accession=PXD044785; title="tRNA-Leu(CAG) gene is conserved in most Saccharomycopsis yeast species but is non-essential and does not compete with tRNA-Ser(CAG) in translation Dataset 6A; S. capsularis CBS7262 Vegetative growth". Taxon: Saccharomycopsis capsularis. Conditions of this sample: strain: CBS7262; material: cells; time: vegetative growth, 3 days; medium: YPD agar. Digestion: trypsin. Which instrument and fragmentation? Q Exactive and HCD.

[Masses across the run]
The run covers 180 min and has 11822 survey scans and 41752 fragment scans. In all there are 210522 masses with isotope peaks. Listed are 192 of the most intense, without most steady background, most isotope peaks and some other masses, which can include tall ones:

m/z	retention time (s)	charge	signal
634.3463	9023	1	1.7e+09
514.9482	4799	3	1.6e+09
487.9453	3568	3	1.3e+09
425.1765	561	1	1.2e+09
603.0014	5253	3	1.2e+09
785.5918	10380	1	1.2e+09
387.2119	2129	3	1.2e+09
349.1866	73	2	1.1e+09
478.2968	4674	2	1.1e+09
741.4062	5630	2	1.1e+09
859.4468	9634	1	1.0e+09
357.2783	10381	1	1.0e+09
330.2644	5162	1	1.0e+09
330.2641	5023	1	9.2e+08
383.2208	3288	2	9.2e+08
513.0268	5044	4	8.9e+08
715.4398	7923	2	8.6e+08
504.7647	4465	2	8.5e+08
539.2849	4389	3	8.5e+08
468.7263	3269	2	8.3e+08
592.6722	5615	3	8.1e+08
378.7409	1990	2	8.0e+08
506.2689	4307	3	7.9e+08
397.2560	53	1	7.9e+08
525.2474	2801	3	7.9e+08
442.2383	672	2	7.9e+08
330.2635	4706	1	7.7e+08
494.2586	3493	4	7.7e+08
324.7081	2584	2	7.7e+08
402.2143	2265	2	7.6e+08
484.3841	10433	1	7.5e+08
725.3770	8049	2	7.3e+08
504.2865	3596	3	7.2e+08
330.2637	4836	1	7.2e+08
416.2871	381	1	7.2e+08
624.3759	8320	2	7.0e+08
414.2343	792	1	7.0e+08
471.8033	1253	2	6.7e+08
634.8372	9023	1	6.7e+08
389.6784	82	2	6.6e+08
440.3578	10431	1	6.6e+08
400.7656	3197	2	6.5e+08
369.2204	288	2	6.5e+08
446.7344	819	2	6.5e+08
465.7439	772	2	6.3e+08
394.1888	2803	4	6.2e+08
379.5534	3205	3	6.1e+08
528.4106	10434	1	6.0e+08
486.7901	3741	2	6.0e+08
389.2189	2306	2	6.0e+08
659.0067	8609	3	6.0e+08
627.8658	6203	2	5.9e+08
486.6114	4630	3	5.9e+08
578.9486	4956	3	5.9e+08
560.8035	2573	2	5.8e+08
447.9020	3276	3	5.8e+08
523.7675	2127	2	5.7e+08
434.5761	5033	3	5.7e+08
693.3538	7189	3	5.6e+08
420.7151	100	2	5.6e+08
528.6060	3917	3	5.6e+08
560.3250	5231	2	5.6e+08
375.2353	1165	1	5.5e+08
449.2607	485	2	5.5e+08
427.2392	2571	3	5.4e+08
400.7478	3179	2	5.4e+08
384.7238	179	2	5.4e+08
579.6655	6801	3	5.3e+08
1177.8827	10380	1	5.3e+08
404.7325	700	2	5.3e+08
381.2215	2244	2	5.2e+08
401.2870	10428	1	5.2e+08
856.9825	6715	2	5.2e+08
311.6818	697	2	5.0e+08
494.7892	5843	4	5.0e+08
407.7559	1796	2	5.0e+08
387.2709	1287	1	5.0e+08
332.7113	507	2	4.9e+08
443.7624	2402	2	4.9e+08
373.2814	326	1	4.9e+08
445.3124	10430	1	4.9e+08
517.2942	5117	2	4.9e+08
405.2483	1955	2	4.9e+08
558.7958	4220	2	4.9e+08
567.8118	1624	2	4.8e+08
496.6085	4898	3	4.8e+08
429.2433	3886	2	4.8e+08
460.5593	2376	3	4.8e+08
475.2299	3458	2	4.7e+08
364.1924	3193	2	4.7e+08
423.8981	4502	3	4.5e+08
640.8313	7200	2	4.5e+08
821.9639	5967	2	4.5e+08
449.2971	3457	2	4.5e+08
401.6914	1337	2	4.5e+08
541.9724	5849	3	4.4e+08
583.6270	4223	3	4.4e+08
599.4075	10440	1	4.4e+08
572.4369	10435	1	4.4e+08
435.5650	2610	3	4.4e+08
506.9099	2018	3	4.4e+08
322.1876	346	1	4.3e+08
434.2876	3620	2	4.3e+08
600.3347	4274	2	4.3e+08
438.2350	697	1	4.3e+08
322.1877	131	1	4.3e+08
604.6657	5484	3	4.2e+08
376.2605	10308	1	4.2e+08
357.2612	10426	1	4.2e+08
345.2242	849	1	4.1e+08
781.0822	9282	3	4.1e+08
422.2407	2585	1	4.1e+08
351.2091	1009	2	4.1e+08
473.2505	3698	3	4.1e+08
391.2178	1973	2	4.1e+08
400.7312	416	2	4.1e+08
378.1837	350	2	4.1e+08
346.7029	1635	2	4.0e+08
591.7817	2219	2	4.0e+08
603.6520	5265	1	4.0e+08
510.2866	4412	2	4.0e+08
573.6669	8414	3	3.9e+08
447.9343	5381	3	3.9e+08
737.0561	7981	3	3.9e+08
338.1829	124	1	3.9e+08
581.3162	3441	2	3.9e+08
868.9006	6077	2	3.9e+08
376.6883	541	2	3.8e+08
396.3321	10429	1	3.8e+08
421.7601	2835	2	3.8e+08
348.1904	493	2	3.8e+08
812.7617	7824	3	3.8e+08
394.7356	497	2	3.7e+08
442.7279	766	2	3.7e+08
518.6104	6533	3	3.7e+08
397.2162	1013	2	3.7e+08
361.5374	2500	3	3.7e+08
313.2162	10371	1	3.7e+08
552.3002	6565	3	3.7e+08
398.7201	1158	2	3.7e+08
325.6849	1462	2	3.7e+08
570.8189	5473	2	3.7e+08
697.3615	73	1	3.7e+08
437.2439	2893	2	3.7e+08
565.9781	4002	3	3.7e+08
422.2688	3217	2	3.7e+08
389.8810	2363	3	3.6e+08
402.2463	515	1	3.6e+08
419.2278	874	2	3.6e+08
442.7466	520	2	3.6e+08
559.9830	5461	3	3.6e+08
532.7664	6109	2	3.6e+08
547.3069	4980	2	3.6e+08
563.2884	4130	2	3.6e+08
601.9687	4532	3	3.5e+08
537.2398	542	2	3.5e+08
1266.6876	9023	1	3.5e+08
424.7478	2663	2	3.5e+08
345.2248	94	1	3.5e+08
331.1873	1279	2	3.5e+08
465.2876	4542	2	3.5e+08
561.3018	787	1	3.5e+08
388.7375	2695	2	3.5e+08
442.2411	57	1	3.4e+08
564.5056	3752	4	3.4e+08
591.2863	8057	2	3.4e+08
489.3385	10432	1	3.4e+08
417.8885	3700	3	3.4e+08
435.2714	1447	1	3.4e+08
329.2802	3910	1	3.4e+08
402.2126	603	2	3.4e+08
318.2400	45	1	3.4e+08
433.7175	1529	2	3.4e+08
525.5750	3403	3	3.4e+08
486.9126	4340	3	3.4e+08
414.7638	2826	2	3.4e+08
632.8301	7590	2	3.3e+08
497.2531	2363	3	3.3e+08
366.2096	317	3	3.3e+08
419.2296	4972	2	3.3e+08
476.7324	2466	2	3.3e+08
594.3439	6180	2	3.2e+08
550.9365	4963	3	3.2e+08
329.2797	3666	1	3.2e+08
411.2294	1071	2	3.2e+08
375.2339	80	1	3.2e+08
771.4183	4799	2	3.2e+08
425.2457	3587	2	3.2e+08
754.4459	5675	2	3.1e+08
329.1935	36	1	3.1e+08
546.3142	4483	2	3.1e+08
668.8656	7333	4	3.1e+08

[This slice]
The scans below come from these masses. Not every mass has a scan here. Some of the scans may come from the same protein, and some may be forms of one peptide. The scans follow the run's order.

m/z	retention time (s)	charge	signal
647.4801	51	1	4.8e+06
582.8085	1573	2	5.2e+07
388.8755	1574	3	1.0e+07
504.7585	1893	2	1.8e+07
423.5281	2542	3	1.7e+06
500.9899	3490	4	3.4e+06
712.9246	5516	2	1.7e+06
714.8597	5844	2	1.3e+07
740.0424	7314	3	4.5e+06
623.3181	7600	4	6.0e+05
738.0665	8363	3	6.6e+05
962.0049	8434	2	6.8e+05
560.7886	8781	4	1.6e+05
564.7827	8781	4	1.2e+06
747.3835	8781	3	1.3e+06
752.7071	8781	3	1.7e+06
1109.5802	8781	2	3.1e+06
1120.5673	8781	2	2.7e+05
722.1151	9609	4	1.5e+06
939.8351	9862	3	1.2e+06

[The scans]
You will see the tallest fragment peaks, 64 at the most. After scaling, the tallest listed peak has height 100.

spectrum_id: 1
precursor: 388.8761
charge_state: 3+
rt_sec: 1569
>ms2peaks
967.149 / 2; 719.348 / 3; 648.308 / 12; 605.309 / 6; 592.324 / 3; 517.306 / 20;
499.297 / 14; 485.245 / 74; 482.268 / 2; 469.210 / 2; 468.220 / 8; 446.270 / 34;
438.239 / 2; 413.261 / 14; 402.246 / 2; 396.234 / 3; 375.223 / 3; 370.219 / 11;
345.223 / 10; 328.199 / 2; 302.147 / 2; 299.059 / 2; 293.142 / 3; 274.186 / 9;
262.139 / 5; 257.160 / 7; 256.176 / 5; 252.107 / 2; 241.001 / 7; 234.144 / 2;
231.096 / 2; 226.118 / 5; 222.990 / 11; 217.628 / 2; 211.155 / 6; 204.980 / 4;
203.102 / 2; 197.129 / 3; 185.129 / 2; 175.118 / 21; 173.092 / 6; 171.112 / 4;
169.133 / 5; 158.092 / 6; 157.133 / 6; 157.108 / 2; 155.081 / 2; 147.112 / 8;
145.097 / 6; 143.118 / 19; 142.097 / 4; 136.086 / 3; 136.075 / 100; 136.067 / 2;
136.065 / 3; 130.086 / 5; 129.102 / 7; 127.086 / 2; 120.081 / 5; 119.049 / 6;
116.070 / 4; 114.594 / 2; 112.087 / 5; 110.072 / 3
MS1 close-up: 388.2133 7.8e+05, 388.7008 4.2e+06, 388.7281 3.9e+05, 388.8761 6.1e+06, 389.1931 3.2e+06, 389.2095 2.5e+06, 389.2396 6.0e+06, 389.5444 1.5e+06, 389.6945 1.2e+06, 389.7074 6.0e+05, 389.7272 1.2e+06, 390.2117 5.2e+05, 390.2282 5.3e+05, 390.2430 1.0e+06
Peptide matches:
1. RVNDYATAVR [confident, 99%]
Fragment assignments: imm(R-NH3) at 112.087 | b2-NH3++ at 120.081 | imm(Y) at 136.075 | int. AV-CO at 143.118 | int. AT-CO at 145.097 | int. AT-H2O at 155.081 | y1-H2O at 157.108 | y1-NH3 at 158.092 | int. AV at 171.112 | int. AT at 173.092 | y1 at 175.118 | b2 at 256.176 | y2-NH3 at 257.160 | y2 at 274.186 | y3-NH3 at 328.199 | y3 at 345.223 | b3 at 370.219 | y4 at 446.270 | b4-NH3 at 468.220 | b4 at 485.245 | y5-H2O at 499.297 | y5 at 517.306 | b5 at 648.308 | b6 at 719.348

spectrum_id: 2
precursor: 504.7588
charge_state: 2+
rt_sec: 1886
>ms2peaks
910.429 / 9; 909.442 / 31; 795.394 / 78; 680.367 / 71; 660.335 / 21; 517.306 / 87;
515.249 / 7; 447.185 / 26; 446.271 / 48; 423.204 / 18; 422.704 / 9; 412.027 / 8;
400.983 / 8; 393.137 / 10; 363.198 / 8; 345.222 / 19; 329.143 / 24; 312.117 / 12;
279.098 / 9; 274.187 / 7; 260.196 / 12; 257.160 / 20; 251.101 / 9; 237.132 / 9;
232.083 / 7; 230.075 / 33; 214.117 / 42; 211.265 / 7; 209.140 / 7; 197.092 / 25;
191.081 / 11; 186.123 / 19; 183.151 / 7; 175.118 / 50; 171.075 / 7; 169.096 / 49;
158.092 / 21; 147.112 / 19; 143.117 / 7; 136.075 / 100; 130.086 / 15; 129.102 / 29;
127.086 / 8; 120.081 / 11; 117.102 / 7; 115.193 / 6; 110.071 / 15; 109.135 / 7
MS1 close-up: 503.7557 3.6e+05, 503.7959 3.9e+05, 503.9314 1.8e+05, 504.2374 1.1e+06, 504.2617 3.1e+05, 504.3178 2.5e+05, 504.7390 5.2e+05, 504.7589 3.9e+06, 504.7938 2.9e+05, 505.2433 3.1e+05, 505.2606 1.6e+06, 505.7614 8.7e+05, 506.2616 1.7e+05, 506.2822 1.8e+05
Relative to scan 1, this peptide measures about 156.10 Da lighter. Shared peaks include that scan's y1, y2, y3, y4 and y5. Shifted by that mass: that scan's b3 to 214.117 (b2 here), b4 to 329.143 (b3 here).
Peptide matches:
1. VNDYATAVR [confident, 99%]
Fragment assignments: imm(Y) at 136.075 | y1-NH3 at 158.092 | y1 at 175.118 | a2 at 186.123 | b2-NH3 at 197.092 | b2 at 214.117 | int. ND at 230.075 | int. DY-CO at 251.101 | y2-NH3 at 257.160 | y2 at 274.187 | int. DY at 279.098 | b3-NH3 at 312.117 | b3 at 329.143 | y3 at 345.222 | int. NDY at 393.137 | y4 at 446.271 | y5 at 517.306 | y6 at 680.367 | y7 at 795.394 | y8 at 909.442

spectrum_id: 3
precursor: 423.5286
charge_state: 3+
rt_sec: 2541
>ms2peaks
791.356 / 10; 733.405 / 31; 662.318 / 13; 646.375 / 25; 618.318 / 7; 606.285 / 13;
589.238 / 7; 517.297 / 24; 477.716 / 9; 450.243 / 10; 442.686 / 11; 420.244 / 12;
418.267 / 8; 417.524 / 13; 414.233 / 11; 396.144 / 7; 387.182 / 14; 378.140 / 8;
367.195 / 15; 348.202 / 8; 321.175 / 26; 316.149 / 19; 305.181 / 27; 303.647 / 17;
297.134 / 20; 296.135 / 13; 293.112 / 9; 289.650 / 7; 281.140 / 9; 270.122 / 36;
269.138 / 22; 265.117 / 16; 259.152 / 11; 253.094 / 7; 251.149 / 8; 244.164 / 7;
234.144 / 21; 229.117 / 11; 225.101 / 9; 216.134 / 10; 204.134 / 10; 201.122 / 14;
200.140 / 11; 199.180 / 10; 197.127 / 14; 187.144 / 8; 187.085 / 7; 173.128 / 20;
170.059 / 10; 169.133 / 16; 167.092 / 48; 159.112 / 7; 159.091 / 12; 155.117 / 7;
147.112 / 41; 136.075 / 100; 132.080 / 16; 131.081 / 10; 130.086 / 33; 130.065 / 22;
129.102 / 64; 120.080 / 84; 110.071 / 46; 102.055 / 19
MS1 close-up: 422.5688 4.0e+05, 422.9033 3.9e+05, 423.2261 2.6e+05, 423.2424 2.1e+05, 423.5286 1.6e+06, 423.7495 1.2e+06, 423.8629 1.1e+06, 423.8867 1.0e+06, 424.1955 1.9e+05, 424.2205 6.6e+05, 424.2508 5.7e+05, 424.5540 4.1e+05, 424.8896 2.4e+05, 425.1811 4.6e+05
Peptide matches: unknown

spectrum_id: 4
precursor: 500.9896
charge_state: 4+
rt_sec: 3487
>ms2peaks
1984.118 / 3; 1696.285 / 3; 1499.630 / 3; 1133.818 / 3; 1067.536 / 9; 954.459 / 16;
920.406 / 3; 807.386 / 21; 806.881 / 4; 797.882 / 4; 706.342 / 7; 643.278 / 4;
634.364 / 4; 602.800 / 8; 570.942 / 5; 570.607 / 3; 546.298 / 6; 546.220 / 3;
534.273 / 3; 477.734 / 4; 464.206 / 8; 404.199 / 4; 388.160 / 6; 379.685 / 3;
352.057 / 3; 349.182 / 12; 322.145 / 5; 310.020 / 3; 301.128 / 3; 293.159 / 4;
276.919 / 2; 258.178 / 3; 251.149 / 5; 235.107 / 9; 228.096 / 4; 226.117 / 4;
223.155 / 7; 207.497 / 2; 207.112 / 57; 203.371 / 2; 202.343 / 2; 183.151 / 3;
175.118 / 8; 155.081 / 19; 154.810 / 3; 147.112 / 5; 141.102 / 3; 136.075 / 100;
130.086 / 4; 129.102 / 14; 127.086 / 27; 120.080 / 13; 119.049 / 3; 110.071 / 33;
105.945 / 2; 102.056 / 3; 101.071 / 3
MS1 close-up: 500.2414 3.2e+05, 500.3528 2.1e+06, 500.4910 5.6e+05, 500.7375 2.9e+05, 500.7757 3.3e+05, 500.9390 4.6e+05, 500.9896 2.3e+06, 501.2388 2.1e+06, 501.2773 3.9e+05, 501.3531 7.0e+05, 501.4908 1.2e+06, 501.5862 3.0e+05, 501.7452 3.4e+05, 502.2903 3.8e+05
Peptide matches:
1. AYGPGTSYHIFTGK[+57.0215]DSSR [likely, 75%]
Fragment assignments: imm(H) at 110.071 | imm(F) at 120.080 | int. GP-CO at 127.086 | imm(Y) at 136.075 | int. GP at 155.081 | y1 at 175.118 | a2 at 207.112 | int. HI-CO at 223.155 | b2 at 235.107 | int. HI at 251.149 | int. YH at 301.128 | y3 at 349.182 | int. SYH at 388.160 | y7++ at 404.199 | y4 at 464.206 | y8++ at 477.734 | y9++ at 534.273 | y15+++ at 570.607 | y15+++ isotope at 570.942 | y10++ at 602.800 | int. PGTSYH at 643.278 | y6 at 706.342 | y14-H2O++ at 797.882 | y14++ at 806.881 | y7 at 807.386 | y8 at 954.459 | y9 at 1067.536

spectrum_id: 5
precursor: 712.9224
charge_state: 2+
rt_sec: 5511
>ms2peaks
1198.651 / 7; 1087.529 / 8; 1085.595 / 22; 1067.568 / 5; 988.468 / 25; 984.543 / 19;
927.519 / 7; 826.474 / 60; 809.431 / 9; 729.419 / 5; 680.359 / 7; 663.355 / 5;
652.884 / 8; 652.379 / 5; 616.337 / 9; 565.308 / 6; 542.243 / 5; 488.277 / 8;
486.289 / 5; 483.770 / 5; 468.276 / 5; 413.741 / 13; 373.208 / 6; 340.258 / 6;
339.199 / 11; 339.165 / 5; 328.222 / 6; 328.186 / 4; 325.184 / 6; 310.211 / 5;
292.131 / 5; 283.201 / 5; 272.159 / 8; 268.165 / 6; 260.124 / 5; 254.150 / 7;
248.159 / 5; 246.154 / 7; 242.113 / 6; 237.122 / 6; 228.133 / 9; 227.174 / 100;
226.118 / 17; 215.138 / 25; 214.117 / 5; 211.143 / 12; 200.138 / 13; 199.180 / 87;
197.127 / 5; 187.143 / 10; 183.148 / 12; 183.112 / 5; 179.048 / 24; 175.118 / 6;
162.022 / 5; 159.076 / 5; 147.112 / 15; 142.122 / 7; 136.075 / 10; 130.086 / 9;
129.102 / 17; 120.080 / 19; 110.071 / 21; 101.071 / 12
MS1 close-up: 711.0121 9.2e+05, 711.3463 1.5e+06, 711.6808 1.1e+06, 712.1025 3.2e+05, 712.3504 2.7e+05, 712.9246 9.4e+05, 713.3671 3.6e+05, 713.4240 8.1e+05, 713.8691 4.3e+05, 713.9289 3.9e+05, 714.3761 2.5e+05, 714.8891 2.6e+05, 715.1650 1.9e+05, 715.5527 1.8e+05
Peptide matches:
1. LLITGTPLQNNIK [possible, 45%]
2. LLLTGTPLQNNLK [possible, 45%]
These differ only by I and L, which have the same mass.
Fragment assignments for the first candidate: imm(Q) at 101.071 | y1-H2O at 129.102 | y1-NH3 at 130.086 | y1 at 147.112 | int. TG at 159.076 | int. PL-CO at 183.148 | int. IT-CO at 187.143 | int. IT-H2O at 197.127 | a2 at 199.180 | int. NI-CO at 200.138 | int. PL at 211.143 | int. IT at 215.138 | b2 at 227.174 | int. NI at 228.133 | int. TGT-H2O at 242.113 | int. ITG-H2O at 254.150 | int. TGT at 260.124 | int. ITG at 272.159 | int. LIT-H2O at 310.211 | int. LIT at 328.222 | int. PLQ at 339.199 | b3 at 340.258 | int. ITGT at 373.208 | y7++ at 413.741 | y9-H2O++ at 483.770 | y4 at 488.277 | y5 at 616.337 | y6 at 729.419 | y7 at 826.474 | y8 at 927.519 | y9 at 984.543 | y10-H2O at 1067.568 | y10 at 1085.595

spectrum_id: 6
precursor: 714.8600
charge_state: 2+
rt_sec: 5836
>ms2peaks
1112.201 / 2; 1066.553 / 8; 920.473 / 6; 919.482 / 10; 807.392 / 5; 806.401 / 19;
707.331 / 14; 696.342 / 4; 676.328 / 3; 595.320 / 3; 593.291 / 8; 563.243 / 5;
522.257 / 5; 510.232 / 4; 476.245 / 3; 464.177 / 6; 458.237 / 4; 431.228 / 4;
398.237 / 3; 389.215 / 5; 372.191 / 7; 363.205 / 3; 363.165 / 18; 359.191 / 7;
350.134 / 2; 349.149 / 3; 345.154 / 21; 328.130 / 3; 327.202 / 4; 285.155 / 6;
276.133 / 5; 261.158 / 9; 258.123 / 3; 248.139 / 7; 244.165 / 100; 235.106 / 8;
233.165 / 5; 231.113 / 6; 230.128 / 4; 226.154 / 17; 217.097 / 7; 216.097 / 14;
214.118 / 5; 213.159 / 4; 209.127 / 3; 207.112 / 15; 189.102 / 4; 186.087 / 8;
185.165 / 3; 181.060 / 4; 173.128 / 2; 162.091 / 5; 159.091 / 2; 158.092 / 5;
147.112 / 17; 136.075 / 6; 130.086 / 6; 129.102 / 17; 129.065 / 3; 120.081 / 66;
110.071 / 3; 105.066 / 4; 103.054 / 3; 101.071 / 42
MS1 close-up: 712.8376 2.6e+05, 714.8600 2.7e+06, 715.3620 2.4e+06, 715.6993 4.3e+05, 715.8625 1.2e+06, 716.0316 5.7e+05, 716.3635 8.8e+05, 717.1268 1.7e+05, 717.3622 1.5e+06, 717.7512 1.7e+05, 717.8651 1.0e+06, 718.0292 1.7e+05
Peptide matches:
1. FSQFLVNAYDPK [confident, 99%]
Fragment assignments: imm(Q) at 101.071 | imm(F) at 120.081 | y1-H2O at 129.102 | y1-NH3 at 130.086 | imm(Y) at 136.075 | y1 at 147.112 | int. NA-CO at 158.092 | int. LV-CO at 185.165 | int. NA at 186.087 | a2 at 207.112 | int. LV at 213.159 | int. VN at 214.118 | int. SQ at 216.097 | b2-H2O at 217.097 | y2-H2O at 226.154 | int. FL-CO at 233.165 | b2 at 235.106 | y2 at 244.165 | int. QF-CO at 248.139 | int. FL at 261.158 | int. QF at 276.133 | int. VNA at 285.155 | int. LVN at 327.202 | b3-H2O at 345.154 | int. NAY at 349.149 | int. AYD at 350.134 | y3 at 359.191 | b3 at 363.165 | int. QFL at 389.215 | int. LVNA at 398.237 | int. NAYD at 464.177 | int. SQFL at 476.245 | b4 at 510.232 | y4 at 522.257 | y5 at 593.291 | y6 at 707.331 | y7 at 806.401 | y8 at 919.482 | y9 at 1066.553

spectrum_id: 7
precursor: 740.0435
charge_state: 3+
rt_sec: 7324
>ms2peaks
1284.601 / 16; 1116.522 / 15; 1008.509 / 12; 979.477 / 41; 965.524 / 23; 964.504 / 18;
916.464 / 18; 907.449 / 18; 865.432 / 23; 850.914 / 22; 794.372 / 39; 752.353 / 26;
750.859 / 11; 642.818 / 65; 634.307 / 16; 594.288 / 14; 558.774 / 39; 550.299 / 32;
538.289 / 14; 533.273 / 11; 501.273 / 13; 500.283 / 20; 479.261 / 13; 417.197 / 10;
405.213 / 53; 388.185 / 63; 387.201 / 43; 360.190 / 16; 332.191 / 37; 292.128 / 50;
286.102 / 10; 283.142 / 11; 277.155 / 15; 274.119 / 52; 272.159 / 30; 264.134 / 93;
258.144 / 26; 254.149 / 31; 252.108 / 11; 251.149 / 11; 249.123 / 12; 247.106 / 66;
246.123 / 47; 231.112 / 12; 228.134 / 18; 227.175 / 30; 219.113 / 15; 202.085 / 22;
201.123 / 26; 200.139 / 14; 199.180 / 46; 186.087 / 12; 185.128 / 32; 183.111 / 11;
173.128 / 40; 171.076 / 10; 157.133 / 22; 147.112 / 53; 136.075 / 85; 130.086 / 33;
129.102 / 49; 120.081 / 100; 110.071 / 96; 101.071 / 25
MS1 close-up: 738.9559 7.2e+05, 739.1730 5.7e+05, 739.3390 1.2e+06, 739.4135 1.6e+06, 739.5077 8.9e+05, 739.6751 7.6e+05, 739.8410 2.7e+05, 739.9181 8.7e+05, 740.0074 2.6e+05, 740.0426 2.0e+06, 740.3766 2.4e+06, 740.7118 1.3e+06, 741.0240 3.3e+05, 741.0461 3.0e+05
Peptide matches:
1. QYLLISTDPAHNLSDAFGQK [confident, 99%]
Fragment assignments: a1 at 101.071 | imm(H) at 110.071 | imm(F) at 120.081 | y1-H2O at 129.102 | y1-NH3 at 130.086 | imm(Y) at 136.075 | y1 at 147.112 | int. IS-CO at 173.128 | int. IS-H2O at 183.111 | int. GQ at 186.087 | int. LL-CO at 199.180 | int. NL-CO at 200.139 | int. IS at 201.123 | int. AF at 219.113 | int. LL at 227.175 | int. NL at 228.134 | int. HN at 252.108 | y2-NH3 at 258.144 | a2 at 264.134 | b2-H2O at 274.119 | int. YL at 277.155 | b2 at 292.128 | y3 at 332.191 | b3-H2O at 387.201 | b3-NH3 at 388.185 | b3 at 405.213 | int. ISTD at 417.197 | y4 at 479.261 | b4-H2O at 500.283 | b4-NH3 at 501.273 | y5-NH3 at 533.273 | y5 at 550.299 | y10++ at 558.774 | y11++ at 594.288 | y12-NH3++ at 634.307 | y12++ at 642.818 | y14++ at 750.859 | y7 at 752.353 | y15++ at 794.372 | y16++ at 850.914 | y8 at 865.432 | y17++ at 907.449 | b8-H2O at 916.464 | y9 at 979.477 | y10 at 1116.522

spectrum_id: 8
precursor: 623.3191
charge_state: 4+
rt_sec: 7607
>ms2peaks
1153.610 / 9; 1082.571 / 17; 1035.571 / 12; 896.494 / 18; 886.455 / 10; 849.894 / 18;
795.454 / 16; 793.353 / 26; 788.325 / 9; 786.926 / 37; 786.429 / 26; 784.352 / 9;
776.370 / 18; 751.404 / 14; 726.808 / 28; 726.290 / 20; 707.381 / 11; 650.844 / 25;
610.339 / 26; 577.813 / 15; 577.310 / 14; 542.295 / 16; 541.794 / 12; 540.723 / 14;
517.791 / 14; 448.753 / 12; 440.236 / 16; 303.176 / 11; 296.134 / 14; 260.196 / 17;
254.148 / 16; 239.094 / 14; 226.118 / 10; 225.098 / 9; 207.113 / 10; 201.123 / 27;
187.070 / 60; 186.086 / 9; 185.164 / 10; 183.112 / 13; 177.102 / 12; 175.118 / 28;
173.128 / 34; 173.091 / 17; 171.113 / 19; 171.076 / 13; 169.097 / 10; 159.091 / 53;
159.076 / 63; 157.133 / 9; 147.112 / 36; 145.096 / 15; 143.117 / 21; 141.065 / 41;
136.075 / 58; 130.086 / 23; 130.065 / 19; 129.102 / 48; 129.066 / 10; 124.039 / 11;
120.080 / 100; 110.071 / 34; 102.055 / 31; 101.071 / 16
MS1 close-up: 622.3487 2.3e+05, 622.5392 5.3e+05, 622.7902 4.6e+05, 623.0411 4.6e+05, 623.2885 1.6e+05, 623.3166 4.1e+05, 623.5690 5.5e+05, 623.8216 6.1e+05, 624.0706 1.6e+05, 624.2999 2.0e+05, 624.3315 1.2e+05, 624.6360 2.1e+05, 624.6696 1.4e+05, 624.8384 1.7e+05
Peptide matches:
1. GEETSTNSIASIFAWTK[+57.0215]GLHQR [likely, 75%]
Fragment assignments: imm(Q) at 101.071 | imm(E) at 102.055 | imm(H) at 110.071 | imm(F) at 120.080 | a2 at 159.076 | imm(W) at 159.091 | y1 at 175.118 | b2 at 187.070 | y2 at 303.176 | y3 at 440.236 | y7++ at 448.753 | y8++ at 541.794 | y8++ isotope at 542.295 | y9++ at 577.310 | y9++ isotope at 577.813 | y5 at 610.339 | y10++ at 650.844 | y11++ at 707.381 | y13++ at 786.429 | y13++ isotope at 786.926 | y6 at 795.454 | y7 at 896.494 | y8 at 1082.571 | y9 at 1153.610

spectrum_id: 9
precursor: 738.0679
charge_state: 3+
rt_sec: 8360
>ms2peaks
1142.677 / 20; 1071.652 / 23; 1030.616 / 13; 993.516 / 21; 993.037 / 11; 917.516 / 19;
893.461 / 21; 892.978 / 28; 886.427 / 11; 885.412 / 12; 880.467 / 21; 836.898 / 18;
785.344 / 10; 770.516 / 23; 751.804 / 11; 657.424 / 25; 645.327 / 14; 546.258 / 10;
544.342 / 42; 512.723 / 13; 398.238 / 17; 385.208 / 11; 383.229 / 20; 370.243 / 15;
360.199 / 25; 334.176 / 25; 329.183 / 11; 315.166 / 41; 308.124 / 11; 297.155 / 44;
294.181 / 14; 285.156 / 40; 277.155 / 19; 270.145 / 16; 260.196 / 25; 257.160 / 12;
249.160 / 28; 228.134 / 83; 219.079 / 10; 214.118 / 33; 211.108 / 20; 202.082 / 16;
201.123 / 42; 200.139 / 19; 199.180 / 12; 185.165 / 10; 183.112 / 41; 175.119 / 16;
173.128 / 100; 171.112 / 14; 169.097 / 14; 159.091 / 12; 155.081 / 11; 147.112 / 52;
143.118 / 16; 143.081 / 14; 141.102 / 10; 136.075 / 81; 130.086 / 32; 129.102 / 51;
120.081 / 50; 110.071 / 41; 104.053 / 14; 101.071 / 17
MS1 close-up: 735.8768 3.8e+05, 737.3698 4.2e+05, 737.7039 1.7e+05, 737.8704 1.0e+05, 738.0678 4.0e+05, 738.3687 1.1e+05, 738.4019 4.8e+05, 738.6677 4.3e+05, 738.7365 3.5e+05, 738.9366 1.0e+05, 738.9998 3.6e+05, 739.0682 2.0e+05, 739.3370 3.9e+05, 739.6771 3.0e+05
Peptide matches:
1. INSLSMEASHAGMIILGGGLIK [probable, 90%]
Fragment assignments: imm(M) at 104.053 | imm(H) at 110.071 | y1-H2O at 129.102 | y1-NH3 at 130.086 | y1 at 147.112 | a2 at 200.139 | b2-NH3 at 211.108 | b2 at 228.134 | y2 at 260.196 | int. LGGG at 285.156 | b3-H2O at 297.155 | b3 at 315.166 | y6 at 544.342 | y7 at 657.424 | y8 at 770.516 | y18++ at 892.978 | y20++ at 993.037 | y11 at 1071.652 | y12 at 1142.677

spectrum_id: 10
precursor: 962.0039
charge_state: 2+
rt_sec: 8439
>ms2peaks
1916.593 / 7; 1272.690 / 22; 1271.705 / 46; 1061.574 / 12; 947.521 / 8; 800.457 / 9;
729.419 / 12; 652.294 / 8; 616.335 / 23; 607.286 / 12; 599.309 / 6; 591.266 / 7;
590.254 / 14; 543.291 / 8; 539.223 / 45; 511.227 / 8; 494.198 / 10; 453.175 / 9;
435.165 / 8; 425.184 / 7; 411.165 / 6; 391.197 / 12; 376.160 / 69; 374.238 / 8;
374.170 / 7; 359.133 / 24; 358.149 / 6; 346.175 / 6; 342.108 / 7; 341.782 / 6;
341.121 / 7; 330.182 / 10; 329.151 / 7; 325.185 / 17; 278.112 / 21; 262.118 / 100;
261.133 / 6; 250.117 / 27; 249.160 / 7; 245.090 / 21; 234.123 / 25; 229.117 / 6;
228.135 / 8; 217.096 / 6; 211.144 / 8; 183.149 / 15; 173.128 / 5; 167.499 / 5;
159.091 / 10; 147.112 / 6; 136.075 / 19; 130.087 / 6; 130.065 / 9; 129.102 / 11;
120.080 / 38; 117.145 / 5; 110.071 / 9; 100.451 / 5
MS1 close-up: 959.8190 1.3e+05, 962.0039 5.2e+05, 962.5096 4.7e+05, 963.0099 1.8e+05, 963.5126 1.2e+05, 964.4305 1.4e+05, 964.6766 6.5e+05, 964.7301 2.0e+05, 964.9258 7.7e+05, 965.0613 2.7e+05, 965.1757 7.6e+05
Peptide matches:
1. NFNYLPINFALNQNIK [confident, 99%]
Fragment assignments: imm(F) at 120.080 | y1-H2O at 129.102 | y1-NH3 at 130.087 | imm(Y) at 136.075 | y1 at 147.112 | int. LP-CO at 183.149 | int. LP at 211.144 | int. IN at 228.135 | a2 at 234.123 | b2-NH3 at 245.090 | int. NY-CO at 250.117 | b2 at 262.118 | int. NY at 278.112 | int. PIN at 325.185 | b3-H2O at 358.149 | b3-NH3 at 359.133 | y3 at 374.238 | b3 at 376.160 | int. NYL at 391.197 | a4 at 511.227 | b4 at 539.223 | int. PINFA at 543.291 | y5-NH3 at 599.309 | y5 at 616.335 | y6 at 729.419 | y7 at 800.457 | y8 at 947.521 | y9 at 1061.574 | y11 at 1271.705

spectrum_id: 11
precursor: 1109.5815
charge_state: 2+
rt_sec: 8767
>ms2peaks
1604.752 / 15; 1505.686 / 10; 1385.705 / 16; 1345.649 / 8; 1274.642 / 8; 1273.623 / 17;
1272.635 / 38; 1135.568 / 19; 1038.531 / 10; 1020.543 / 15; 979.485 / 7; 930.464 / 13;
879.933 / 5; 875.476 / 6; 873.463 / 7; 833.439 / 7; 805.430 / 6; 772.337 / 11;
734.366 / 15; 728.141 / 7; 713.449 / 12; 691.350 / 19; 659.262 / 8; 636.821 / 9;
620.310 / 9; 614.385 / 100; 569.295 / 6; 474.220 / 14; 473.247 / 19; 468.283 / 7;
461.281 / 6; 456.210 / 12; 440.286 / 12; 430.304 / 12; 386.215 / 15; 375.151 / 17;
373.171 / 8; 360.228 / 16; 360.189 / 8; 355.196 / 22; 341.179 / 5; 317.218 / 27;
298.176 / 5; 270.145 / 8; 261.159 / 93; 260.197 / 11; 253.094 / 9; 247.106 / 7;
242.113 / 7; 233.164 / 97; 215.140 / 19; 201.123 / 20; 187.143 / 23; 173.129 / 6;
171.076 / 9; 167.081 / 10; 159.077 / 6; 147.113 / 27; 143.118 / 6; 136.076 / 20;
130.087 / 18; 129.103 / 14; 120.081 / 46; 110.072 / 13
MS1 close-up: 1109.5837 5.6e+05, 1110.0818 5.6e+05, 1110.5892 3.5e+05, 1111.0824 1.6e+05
Peptide matches:
1. FIVTSADVIHDFC[+57.0215]VPSLGLK [confident, 99%]
Fragment assignments: imm(H) at 110.072 | imm(F) at 120.081 | y1-H2O at 129.103 | y1-NH3 at 130.087 | y1 at 147.113 | int. SA at 159.077 | int. VT-CO at 173.129 | int. VT at 201.123 | a2 at 233.164 | int. HD at 253.094 | y2 at 260.197 | b2 at 261.159 | int. PSL at 298.176 | y3 at 317.218 | int. PSLG at 355.196 | b3 at 360.228 | int. SADV at 373.171 | int. TSAD at 375.151 | y4 at 430.304 | b4 at 461.281 | int. PSLGL at 468.283 | y6 at 614.385 | y11++ at 636.821 | y7 at 713.449 | b7 at 734.366 | b8 at 833.439 | y9 at 1020.543 | y10 at 1135.568 | y11 at 1272.635 | y12 at 1385.705 | b13 at 1505.686 | b14 at 1604.752

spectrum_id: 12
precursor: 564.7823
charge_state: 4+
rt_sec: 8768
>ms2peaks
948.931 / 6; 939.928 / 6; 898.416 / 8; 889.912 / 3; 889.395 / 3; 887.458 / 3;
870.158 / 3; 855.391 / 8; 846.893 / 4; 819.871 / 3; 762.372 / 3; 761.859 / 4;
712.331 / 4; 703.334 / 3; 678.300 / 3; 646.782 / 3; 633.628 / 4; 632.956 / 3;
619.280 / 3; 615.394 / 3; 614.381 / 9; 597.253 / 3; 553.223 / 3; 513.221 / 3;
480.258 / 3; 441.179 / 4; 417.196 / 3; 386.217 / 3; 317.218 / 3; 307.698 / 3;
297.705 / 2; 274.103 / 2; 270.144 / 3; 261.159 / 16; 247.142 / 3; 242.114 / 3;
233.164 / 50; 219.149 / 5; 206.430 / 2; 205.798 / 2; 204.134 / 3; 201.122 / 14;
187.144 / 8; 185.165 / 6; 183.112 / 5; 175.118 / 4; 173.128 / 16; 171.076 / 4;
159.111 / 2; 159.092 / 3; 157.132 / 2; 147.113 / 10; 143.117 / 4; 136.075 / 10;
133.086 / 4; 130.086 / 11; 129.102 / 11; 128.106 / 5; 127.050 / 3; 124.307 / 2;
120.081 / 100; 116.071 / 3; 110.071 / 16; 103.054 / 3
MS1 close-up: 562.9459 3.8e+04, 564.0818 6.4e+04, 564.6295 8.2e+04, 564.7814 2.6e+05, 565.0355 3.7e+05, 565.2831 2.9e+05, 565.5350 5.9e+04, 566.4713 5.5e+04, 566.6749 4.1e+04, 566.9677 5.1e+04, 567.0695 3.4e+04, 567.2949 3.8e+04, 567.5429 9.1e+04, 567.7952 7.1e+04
Peptide matches:
1. FIVTSADVIHDFC[+57.0215]VPSLGLK plus a calcium ion in place of two protons (+37.947 Da), site not determined [possible, 40%]
Fragment assignments: imm(H) at 110.071 | imm(F) at 120.081 | y1-H2O at 129.102 | y1-NH3 at 130.086 | y1 at 147.113 | y3++ at 159.111 | int. VT-CO at 173.128 | int. VT-H2O at 183.112 | int. VT at 201.122 | a2 at 233.164 | b2 at 261.159 | int. SAD at 274.103 | y6++ at 307.698 | y3 at 317.218 | y6 at 614.381 | y17+++ at 632.956 | y11-H2O++ at 646.782 | y12-H2O++ at 703.334 | y12++ at 712.331 | y13++ at 761.859 | y16-H2O++ at 889.395 | y16-NH3++ at 889.912 | y16++ at 898.416 | y17-H2O++ at 939.928 | y17++ at 948.931

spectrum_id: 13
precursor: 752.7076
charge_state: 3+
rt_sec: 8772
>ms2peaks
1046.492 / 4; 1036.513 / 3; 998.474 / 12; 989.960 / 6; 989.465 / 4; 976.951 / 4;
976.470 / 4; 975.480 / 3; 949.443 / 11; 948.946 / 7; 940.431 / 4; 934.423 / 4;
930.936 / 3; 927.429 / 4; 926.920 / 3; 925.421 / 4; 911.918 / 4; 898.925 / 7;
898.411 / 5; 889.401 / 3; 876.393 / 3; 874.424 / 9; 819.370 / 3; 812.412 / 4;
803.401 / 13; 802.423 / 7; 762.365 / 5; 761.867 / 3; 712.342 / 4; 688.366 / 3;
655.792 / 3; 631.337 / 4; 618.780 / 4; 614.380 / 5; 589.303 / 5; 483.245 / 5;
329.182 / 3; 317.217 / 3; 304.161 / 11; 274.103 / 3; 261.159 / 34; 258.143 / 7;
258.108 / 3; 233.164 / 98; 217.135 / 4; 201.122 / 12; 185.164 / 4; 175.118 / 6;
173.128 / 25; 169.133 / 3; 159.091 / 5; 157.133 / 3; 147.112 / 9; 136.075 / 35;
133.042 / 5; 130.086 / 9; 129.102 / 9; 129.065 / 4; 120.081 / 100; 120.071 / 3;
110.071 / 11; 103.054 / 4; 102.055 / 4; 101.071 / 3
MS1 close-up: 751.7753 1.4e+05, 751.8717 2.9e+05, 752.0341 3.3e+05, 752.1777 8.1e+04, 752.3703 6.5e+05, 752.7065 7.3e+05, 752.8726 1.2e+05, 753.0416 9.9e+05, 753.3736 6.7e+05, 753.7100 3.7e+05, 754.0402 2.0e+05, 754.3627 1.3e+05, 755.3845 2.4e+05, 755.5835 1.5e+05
Against scan 11, this peptide measures about 37.95 Da heavier. Recurring here: that scan's b2, y1, y3 and y6. Shifted by that mass, divided by the ion's charge: scan 11's y11++ to 655.792.
Peptide matches:
1. FIVTSADVIHDFC[+57.0215]VPSLGLK and a potassium ion in place of a proton (+37.956 Da), position not fixed by the fragments [probable, 90%]
Fragment assignments: imm(H) at 110.071 | imm(F) at 120.081 | y1-H2O at 129.102 | y1-NH3 at 130.086 | imm(C(cam)) at 133.042 | y1 at 147.112 | int. VT-CO at 173.128 | int. VT at 201.122 | a2 at 233.164 | int. SLG at 258.143 | b2 at 261.159 | int. SAD at 274.103 | y3 at 317.217 | y6 at 614.380 | b11++ at 618.780 | y11++ at 655.792 | y12++ at 712.342 | y13++ at 761.867 | y13++ isotope at 762.365 | y14++ at 819.370 | y16-H2O++ at 889.401 | y16++ at 898.411 | y17-NH3++ at 940.431 | y17++ at 948.946 | y17++ isotope at 949.443 | y18-H2O++ at 989.465 | b18-H2O++ at 989.960 | y18++ at 998.474 | b19-H2O++ at 1046.492

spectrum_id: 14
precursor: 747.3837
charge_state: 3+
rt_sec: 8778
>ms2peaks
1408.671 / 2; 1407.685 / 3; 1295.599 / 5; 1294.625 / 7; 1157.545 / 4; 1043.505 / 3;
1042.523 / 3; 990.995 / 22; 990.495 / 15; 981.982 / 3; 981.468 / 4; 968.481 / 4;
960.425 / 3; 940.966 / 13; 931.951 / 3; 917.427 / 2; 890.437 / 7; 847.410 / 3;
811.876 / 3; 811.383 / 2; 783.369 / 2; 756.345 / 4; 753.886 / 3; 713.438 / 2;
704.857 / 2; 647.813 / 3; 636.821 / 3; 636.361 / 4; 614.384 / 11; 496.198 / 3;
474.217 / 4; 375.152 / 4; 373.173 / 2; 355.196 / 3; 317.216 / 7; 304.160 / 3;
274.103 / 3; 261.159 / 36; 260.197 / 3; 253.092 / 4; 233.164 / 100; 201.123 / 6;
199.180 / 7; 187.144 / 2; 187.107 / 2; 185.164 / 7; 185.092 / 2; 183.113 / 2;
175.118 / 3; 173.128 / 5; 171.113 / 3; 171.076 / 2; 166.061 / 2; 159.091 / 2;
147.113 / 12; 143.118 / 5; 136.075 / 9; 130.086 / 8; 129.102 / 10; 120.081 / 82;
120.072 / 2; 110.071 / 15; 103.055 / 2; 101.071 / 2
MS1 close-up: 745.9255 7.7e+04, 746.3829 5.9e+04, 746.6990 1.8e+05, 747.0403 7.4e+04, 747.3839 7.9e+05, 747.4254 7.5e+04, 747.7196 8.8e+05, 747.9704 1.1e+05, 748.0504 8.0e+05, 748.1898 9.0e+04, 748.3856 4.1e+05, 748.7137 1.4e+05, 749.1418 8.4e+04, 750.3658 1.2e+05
Relative to scan 11, this peptide measures about 21.98 Da heavier. Recurring here: that scan's b2, y1, y2, y3 and y6. Moved by the same mass, divided by the ion's charge: that scan's y10 to 1157.545, y11 to 1294.625, y11++ to 647.813, y12 to 1407.685.
Peptide matches:
1. FIVTSADVIHDFC[+57.0215]VPSLGLK and a sodium ion in place of a proton (+21.982 Da), position not fixed by the fragments [probable, 90%]
Fragment assignments: imm(H) at 110.071 | imm(F) at 120.081 | y1-H2O at 129.102 | y1-NH3 at 130.086 | int. LG-CO at 143.118 | y1 at 147.113 | int. LG at 171.113 | int. VT-CO at 173.128 | int. VT-H2O at 183.113 | int. PS at 185.092 | int. VT at 201.123 | a2 at 233.164 | y2 at 260.197 | b2 at 261.159 | int. SAD at 274.103 | y3 at 317.216 | int. PSLG at 355.196 | int. SADV at 373.173 | int. TSAD at 375.152 | y6 at 614.384 | y11++ at 647.813 | y13++ at 753.886 | y16++ at 890.437 | y17-H2O++ at 931.951 | y17++ at 940.966 | b18-H2O++ at 981.982 | y18++ at 990.495 | b18++ at 990.995 | y10 at 1157.545 | y11 at 1294.625 | y12 at 1407.685

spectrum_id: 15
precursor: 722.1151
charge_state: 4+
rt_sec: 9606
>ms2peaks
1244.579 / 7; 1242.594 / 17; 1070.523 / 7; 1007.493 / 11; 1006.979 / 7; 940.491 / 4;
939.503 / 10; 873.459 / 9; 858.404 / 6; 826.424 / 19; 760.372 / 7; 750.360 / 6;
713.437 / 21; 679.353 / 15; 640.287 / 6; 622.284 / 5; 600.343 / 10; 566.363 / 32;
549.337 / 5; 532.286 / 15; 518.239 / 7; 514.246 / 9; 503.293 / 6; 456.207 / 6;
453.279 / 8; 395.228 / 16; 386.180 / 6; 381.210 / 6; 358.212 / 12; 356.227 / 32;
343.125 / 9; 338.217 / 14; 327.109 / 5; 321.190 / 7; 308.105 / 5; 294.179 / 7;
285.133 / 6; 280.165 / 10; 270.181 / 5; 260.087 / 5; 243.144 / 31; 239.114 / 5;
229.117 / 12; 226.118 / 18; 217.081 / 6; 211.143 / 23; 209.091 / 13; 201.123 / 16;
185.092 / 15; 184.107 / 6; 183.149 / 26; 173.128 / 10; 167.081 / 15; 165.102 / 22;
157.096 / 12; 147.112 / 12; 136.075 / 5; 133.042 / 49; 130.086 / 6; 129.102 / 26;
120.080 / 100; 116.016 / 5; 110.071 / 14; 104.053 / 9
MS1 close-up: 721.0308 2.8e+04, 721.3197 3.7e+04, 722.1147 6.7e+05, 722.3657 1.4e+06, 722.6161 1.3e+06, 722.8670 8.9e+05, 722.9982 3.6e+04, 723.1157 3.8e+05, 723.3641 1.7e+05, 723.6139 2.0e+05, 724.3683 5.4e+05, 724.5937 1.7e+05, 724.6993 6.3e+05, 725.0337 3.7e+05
Peptide matches: none found

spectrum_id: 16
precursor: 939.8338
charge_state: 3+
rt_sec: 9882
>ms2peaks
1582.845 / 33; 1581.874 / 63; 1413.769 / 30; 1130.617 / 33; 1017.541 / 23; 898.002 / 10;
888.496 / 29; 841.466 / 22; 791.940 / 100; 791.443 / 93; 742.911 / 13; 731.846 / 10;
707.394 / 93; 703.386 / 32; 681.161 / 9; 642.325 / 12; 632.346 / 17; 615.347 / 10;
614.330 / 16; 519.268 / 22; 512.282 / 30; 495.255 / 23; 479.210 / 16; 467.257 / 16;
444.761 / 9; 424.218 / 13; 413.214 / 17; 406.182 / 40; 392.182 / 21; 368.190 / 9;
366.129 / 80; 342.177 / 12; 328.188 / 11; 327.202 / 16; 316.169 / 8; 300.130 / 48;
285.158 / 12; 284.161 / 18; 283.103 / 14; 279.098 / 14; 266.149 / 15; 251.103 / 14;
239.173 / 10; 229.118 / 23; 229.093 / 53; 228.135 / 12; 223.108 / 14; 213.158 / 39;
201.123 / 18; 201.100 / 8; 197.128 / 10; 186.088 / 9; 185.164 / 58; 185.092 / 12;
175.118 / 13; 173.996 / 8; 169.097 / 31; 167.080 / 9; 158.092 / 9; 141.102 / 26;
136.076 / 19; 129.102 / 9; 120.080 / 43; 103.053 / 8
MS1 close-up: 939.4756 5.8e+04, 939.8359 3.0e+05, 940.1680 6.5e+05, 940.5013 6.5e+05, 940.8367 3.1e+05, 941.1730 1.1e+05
Peptide matches:
1. VLNNAFSYDLVPAPSVIEK[+57.0215]ALLAC[+57.0215]R [probable, 90%]
Fragment assignments: imm(F) at 120.080 | imm(Y) at 136.076 | int. PA-CO at 141.102 | y1-NH3 at 158.092 | int. PS-H2O at 167.080 | int. PA at 169.097 | y1 at 175.118 | int. PS at 185.092 | a2 at 185.164 | int. NA at 186.088 | int. VP at 197.128 | int. DL-CO at 201.123 | b2 at 213.158 | int. SY-CO at 223.108 | int. NN at 229.093 | int. DL at 229.118 | int. SY at 251.103 | int. PAP at 266.149 | int. PSV at 284.161 | int. NNA at 300.130 | b3 at 327.202 | int. LNN at 342.177 | int. SYD at 366.129 | int. YDL at 392.182 | y3 at 406.182 | int. LNNA at 413.214 | b4-NH3 at 424.218 | y7++ at 444.761 | int. SYDL at 479.210 | b5-NH3 at 495.255 | b5 at 512.282 | y4 at 519.268 | y10++ at 615.347 | y5 at 632.346 | b6-NH3 at 642.325 | y6 at 703.386 | y12++ at 707.394 | y13++ at 742.911 | y14++ at 791.443 | y14++ isotope at 791.940 | y7 at 888.496 | y8 at 1017.541 | y9 at 1130.617 | y12 at 1413.769 | y14 at 1581.874

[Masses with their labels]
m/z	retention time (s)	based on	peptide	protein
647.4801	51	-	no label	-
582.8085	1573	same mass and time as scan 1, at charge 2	RVNDYATAVR	Cytochrome c oxidase subunit 6, mitochondrial (A0AAV5QIE4)
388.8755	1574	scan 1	RVNDYATAVR	Cytochrome c oxidase subunit 6, mitochondrial (A0AAV5QIE4)
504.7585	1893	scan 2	VNDYATAVR	Cytochrome c oxidase subunit 6, mitochondrial (A0AAV5QIE4)
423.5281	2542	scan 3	no label	-
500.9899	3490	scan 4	AYGPGTSYHIFTGK[+57.0215]DSSR (uncertain)	Cytochrome b5 heme-binding domain-containing protein (A0AAV5QIX3), if the peptide is right
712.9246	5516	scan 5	LLITGTPLQNNIK (I or L uncertain)	Chromatin-remodeling ATPase (A0AAV5QU85)
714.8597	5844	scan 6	FSQFLVNAYDPK	Guanine nucleotide exchange factor (A0AAV5QQH0)
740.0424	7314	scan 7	QYLLISTDPAHNLSDAFGQK	Guanine nucleotide exchange factor (A0AAV5QQH0)
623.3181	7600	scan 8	GEETSTNSIASIFAWTK[+57.0215]GLHQR (uncertain)	a variant or close relative of Isocitrate dehydrogenase [NADP] (A0AAV5QV52), if the peptide is right
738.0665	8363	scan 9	INSLSMEASHAGMIILGGGLIK	Deoxyhypusine synthase (A0AAV5QRB1)
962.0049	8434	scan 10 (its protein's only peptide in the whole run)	NFNYLPINFALNQNIK	Phosphatidate cytidylyltransferase, mitochondrial (A0AAV5QE54) (rests on one peptide)
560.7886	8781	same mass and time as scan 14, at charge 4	FIVTSADVIHDFC[+57.0215]VPSLGLK plus a sodium ion in place of a proton (+21.982 Da), site not determined	Cytochrome c oxidase polypeptide II (A0AAV5QWC0)
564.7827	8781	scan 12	FIVTSADVIHDFC[+57.0215]VPSLGLK plus a calcium ion in place of two protons (+37.947 Da), site not determined (only a guess)	Cytochrome c oxidase polypeptide II (A0AAV5QWC0), if the peptide is right
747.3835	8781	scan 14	FIVTSADVIHDFC[+57.0215]VPSLGLK plus a sodium ion in place of a proton (+21.982 Da), site not determined	Cytochrome c oxidase polypeptide II (A0AAV5QWC0)
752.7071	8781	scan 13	FIVTSADVIHDFC[+57.0215]VPSLGLK plus a potassium ion in place of a proton (+37.956 Da), site not determined	Cytochrome c oxidase polypeptide II (A0AAV5QWC0)
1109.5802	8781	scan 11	FIVTSADVIHDFC[+57.0215]VPSLGLK	Cytochrome c oxidase polypeptide II (A0AAV5QWC0)
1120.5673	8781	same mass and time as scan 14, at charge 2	FIVTSADVIHDFC[+57.0215]VPSLGLK with a sodium ion in place of a proton (+21.982 Da) (unlocalised)	Cytochrome c oxidase polypeptide II (A0AAV5QWC0)
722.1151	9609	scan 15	no label	-
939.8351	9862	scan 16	VLNNAFSYDLVPAPSVIEK[+57.0215]ALLAC[+57.0215]R	Cytochrome c oxidase subunit 6, mitochondrial (A0AAV5QIE4)

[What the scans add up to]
- Scans 1, 2 and 16: 3 peptides of Cytochrome c oxidase subunit 6, mitochondrial (DASC09_018970, A0AAV5QIE4, Saccharomycopsis crataegensis). These scans cover residues 65-99 of its 141 residues.
- Scans 6 and 7: 2 peptides of Guanine nucleotide exchange factor (DASC09_038700, A0AAV5QQH0, Saccharomycopsis crataegensis). These scans cover residues 55-74 and 332-343 of its 356 residues.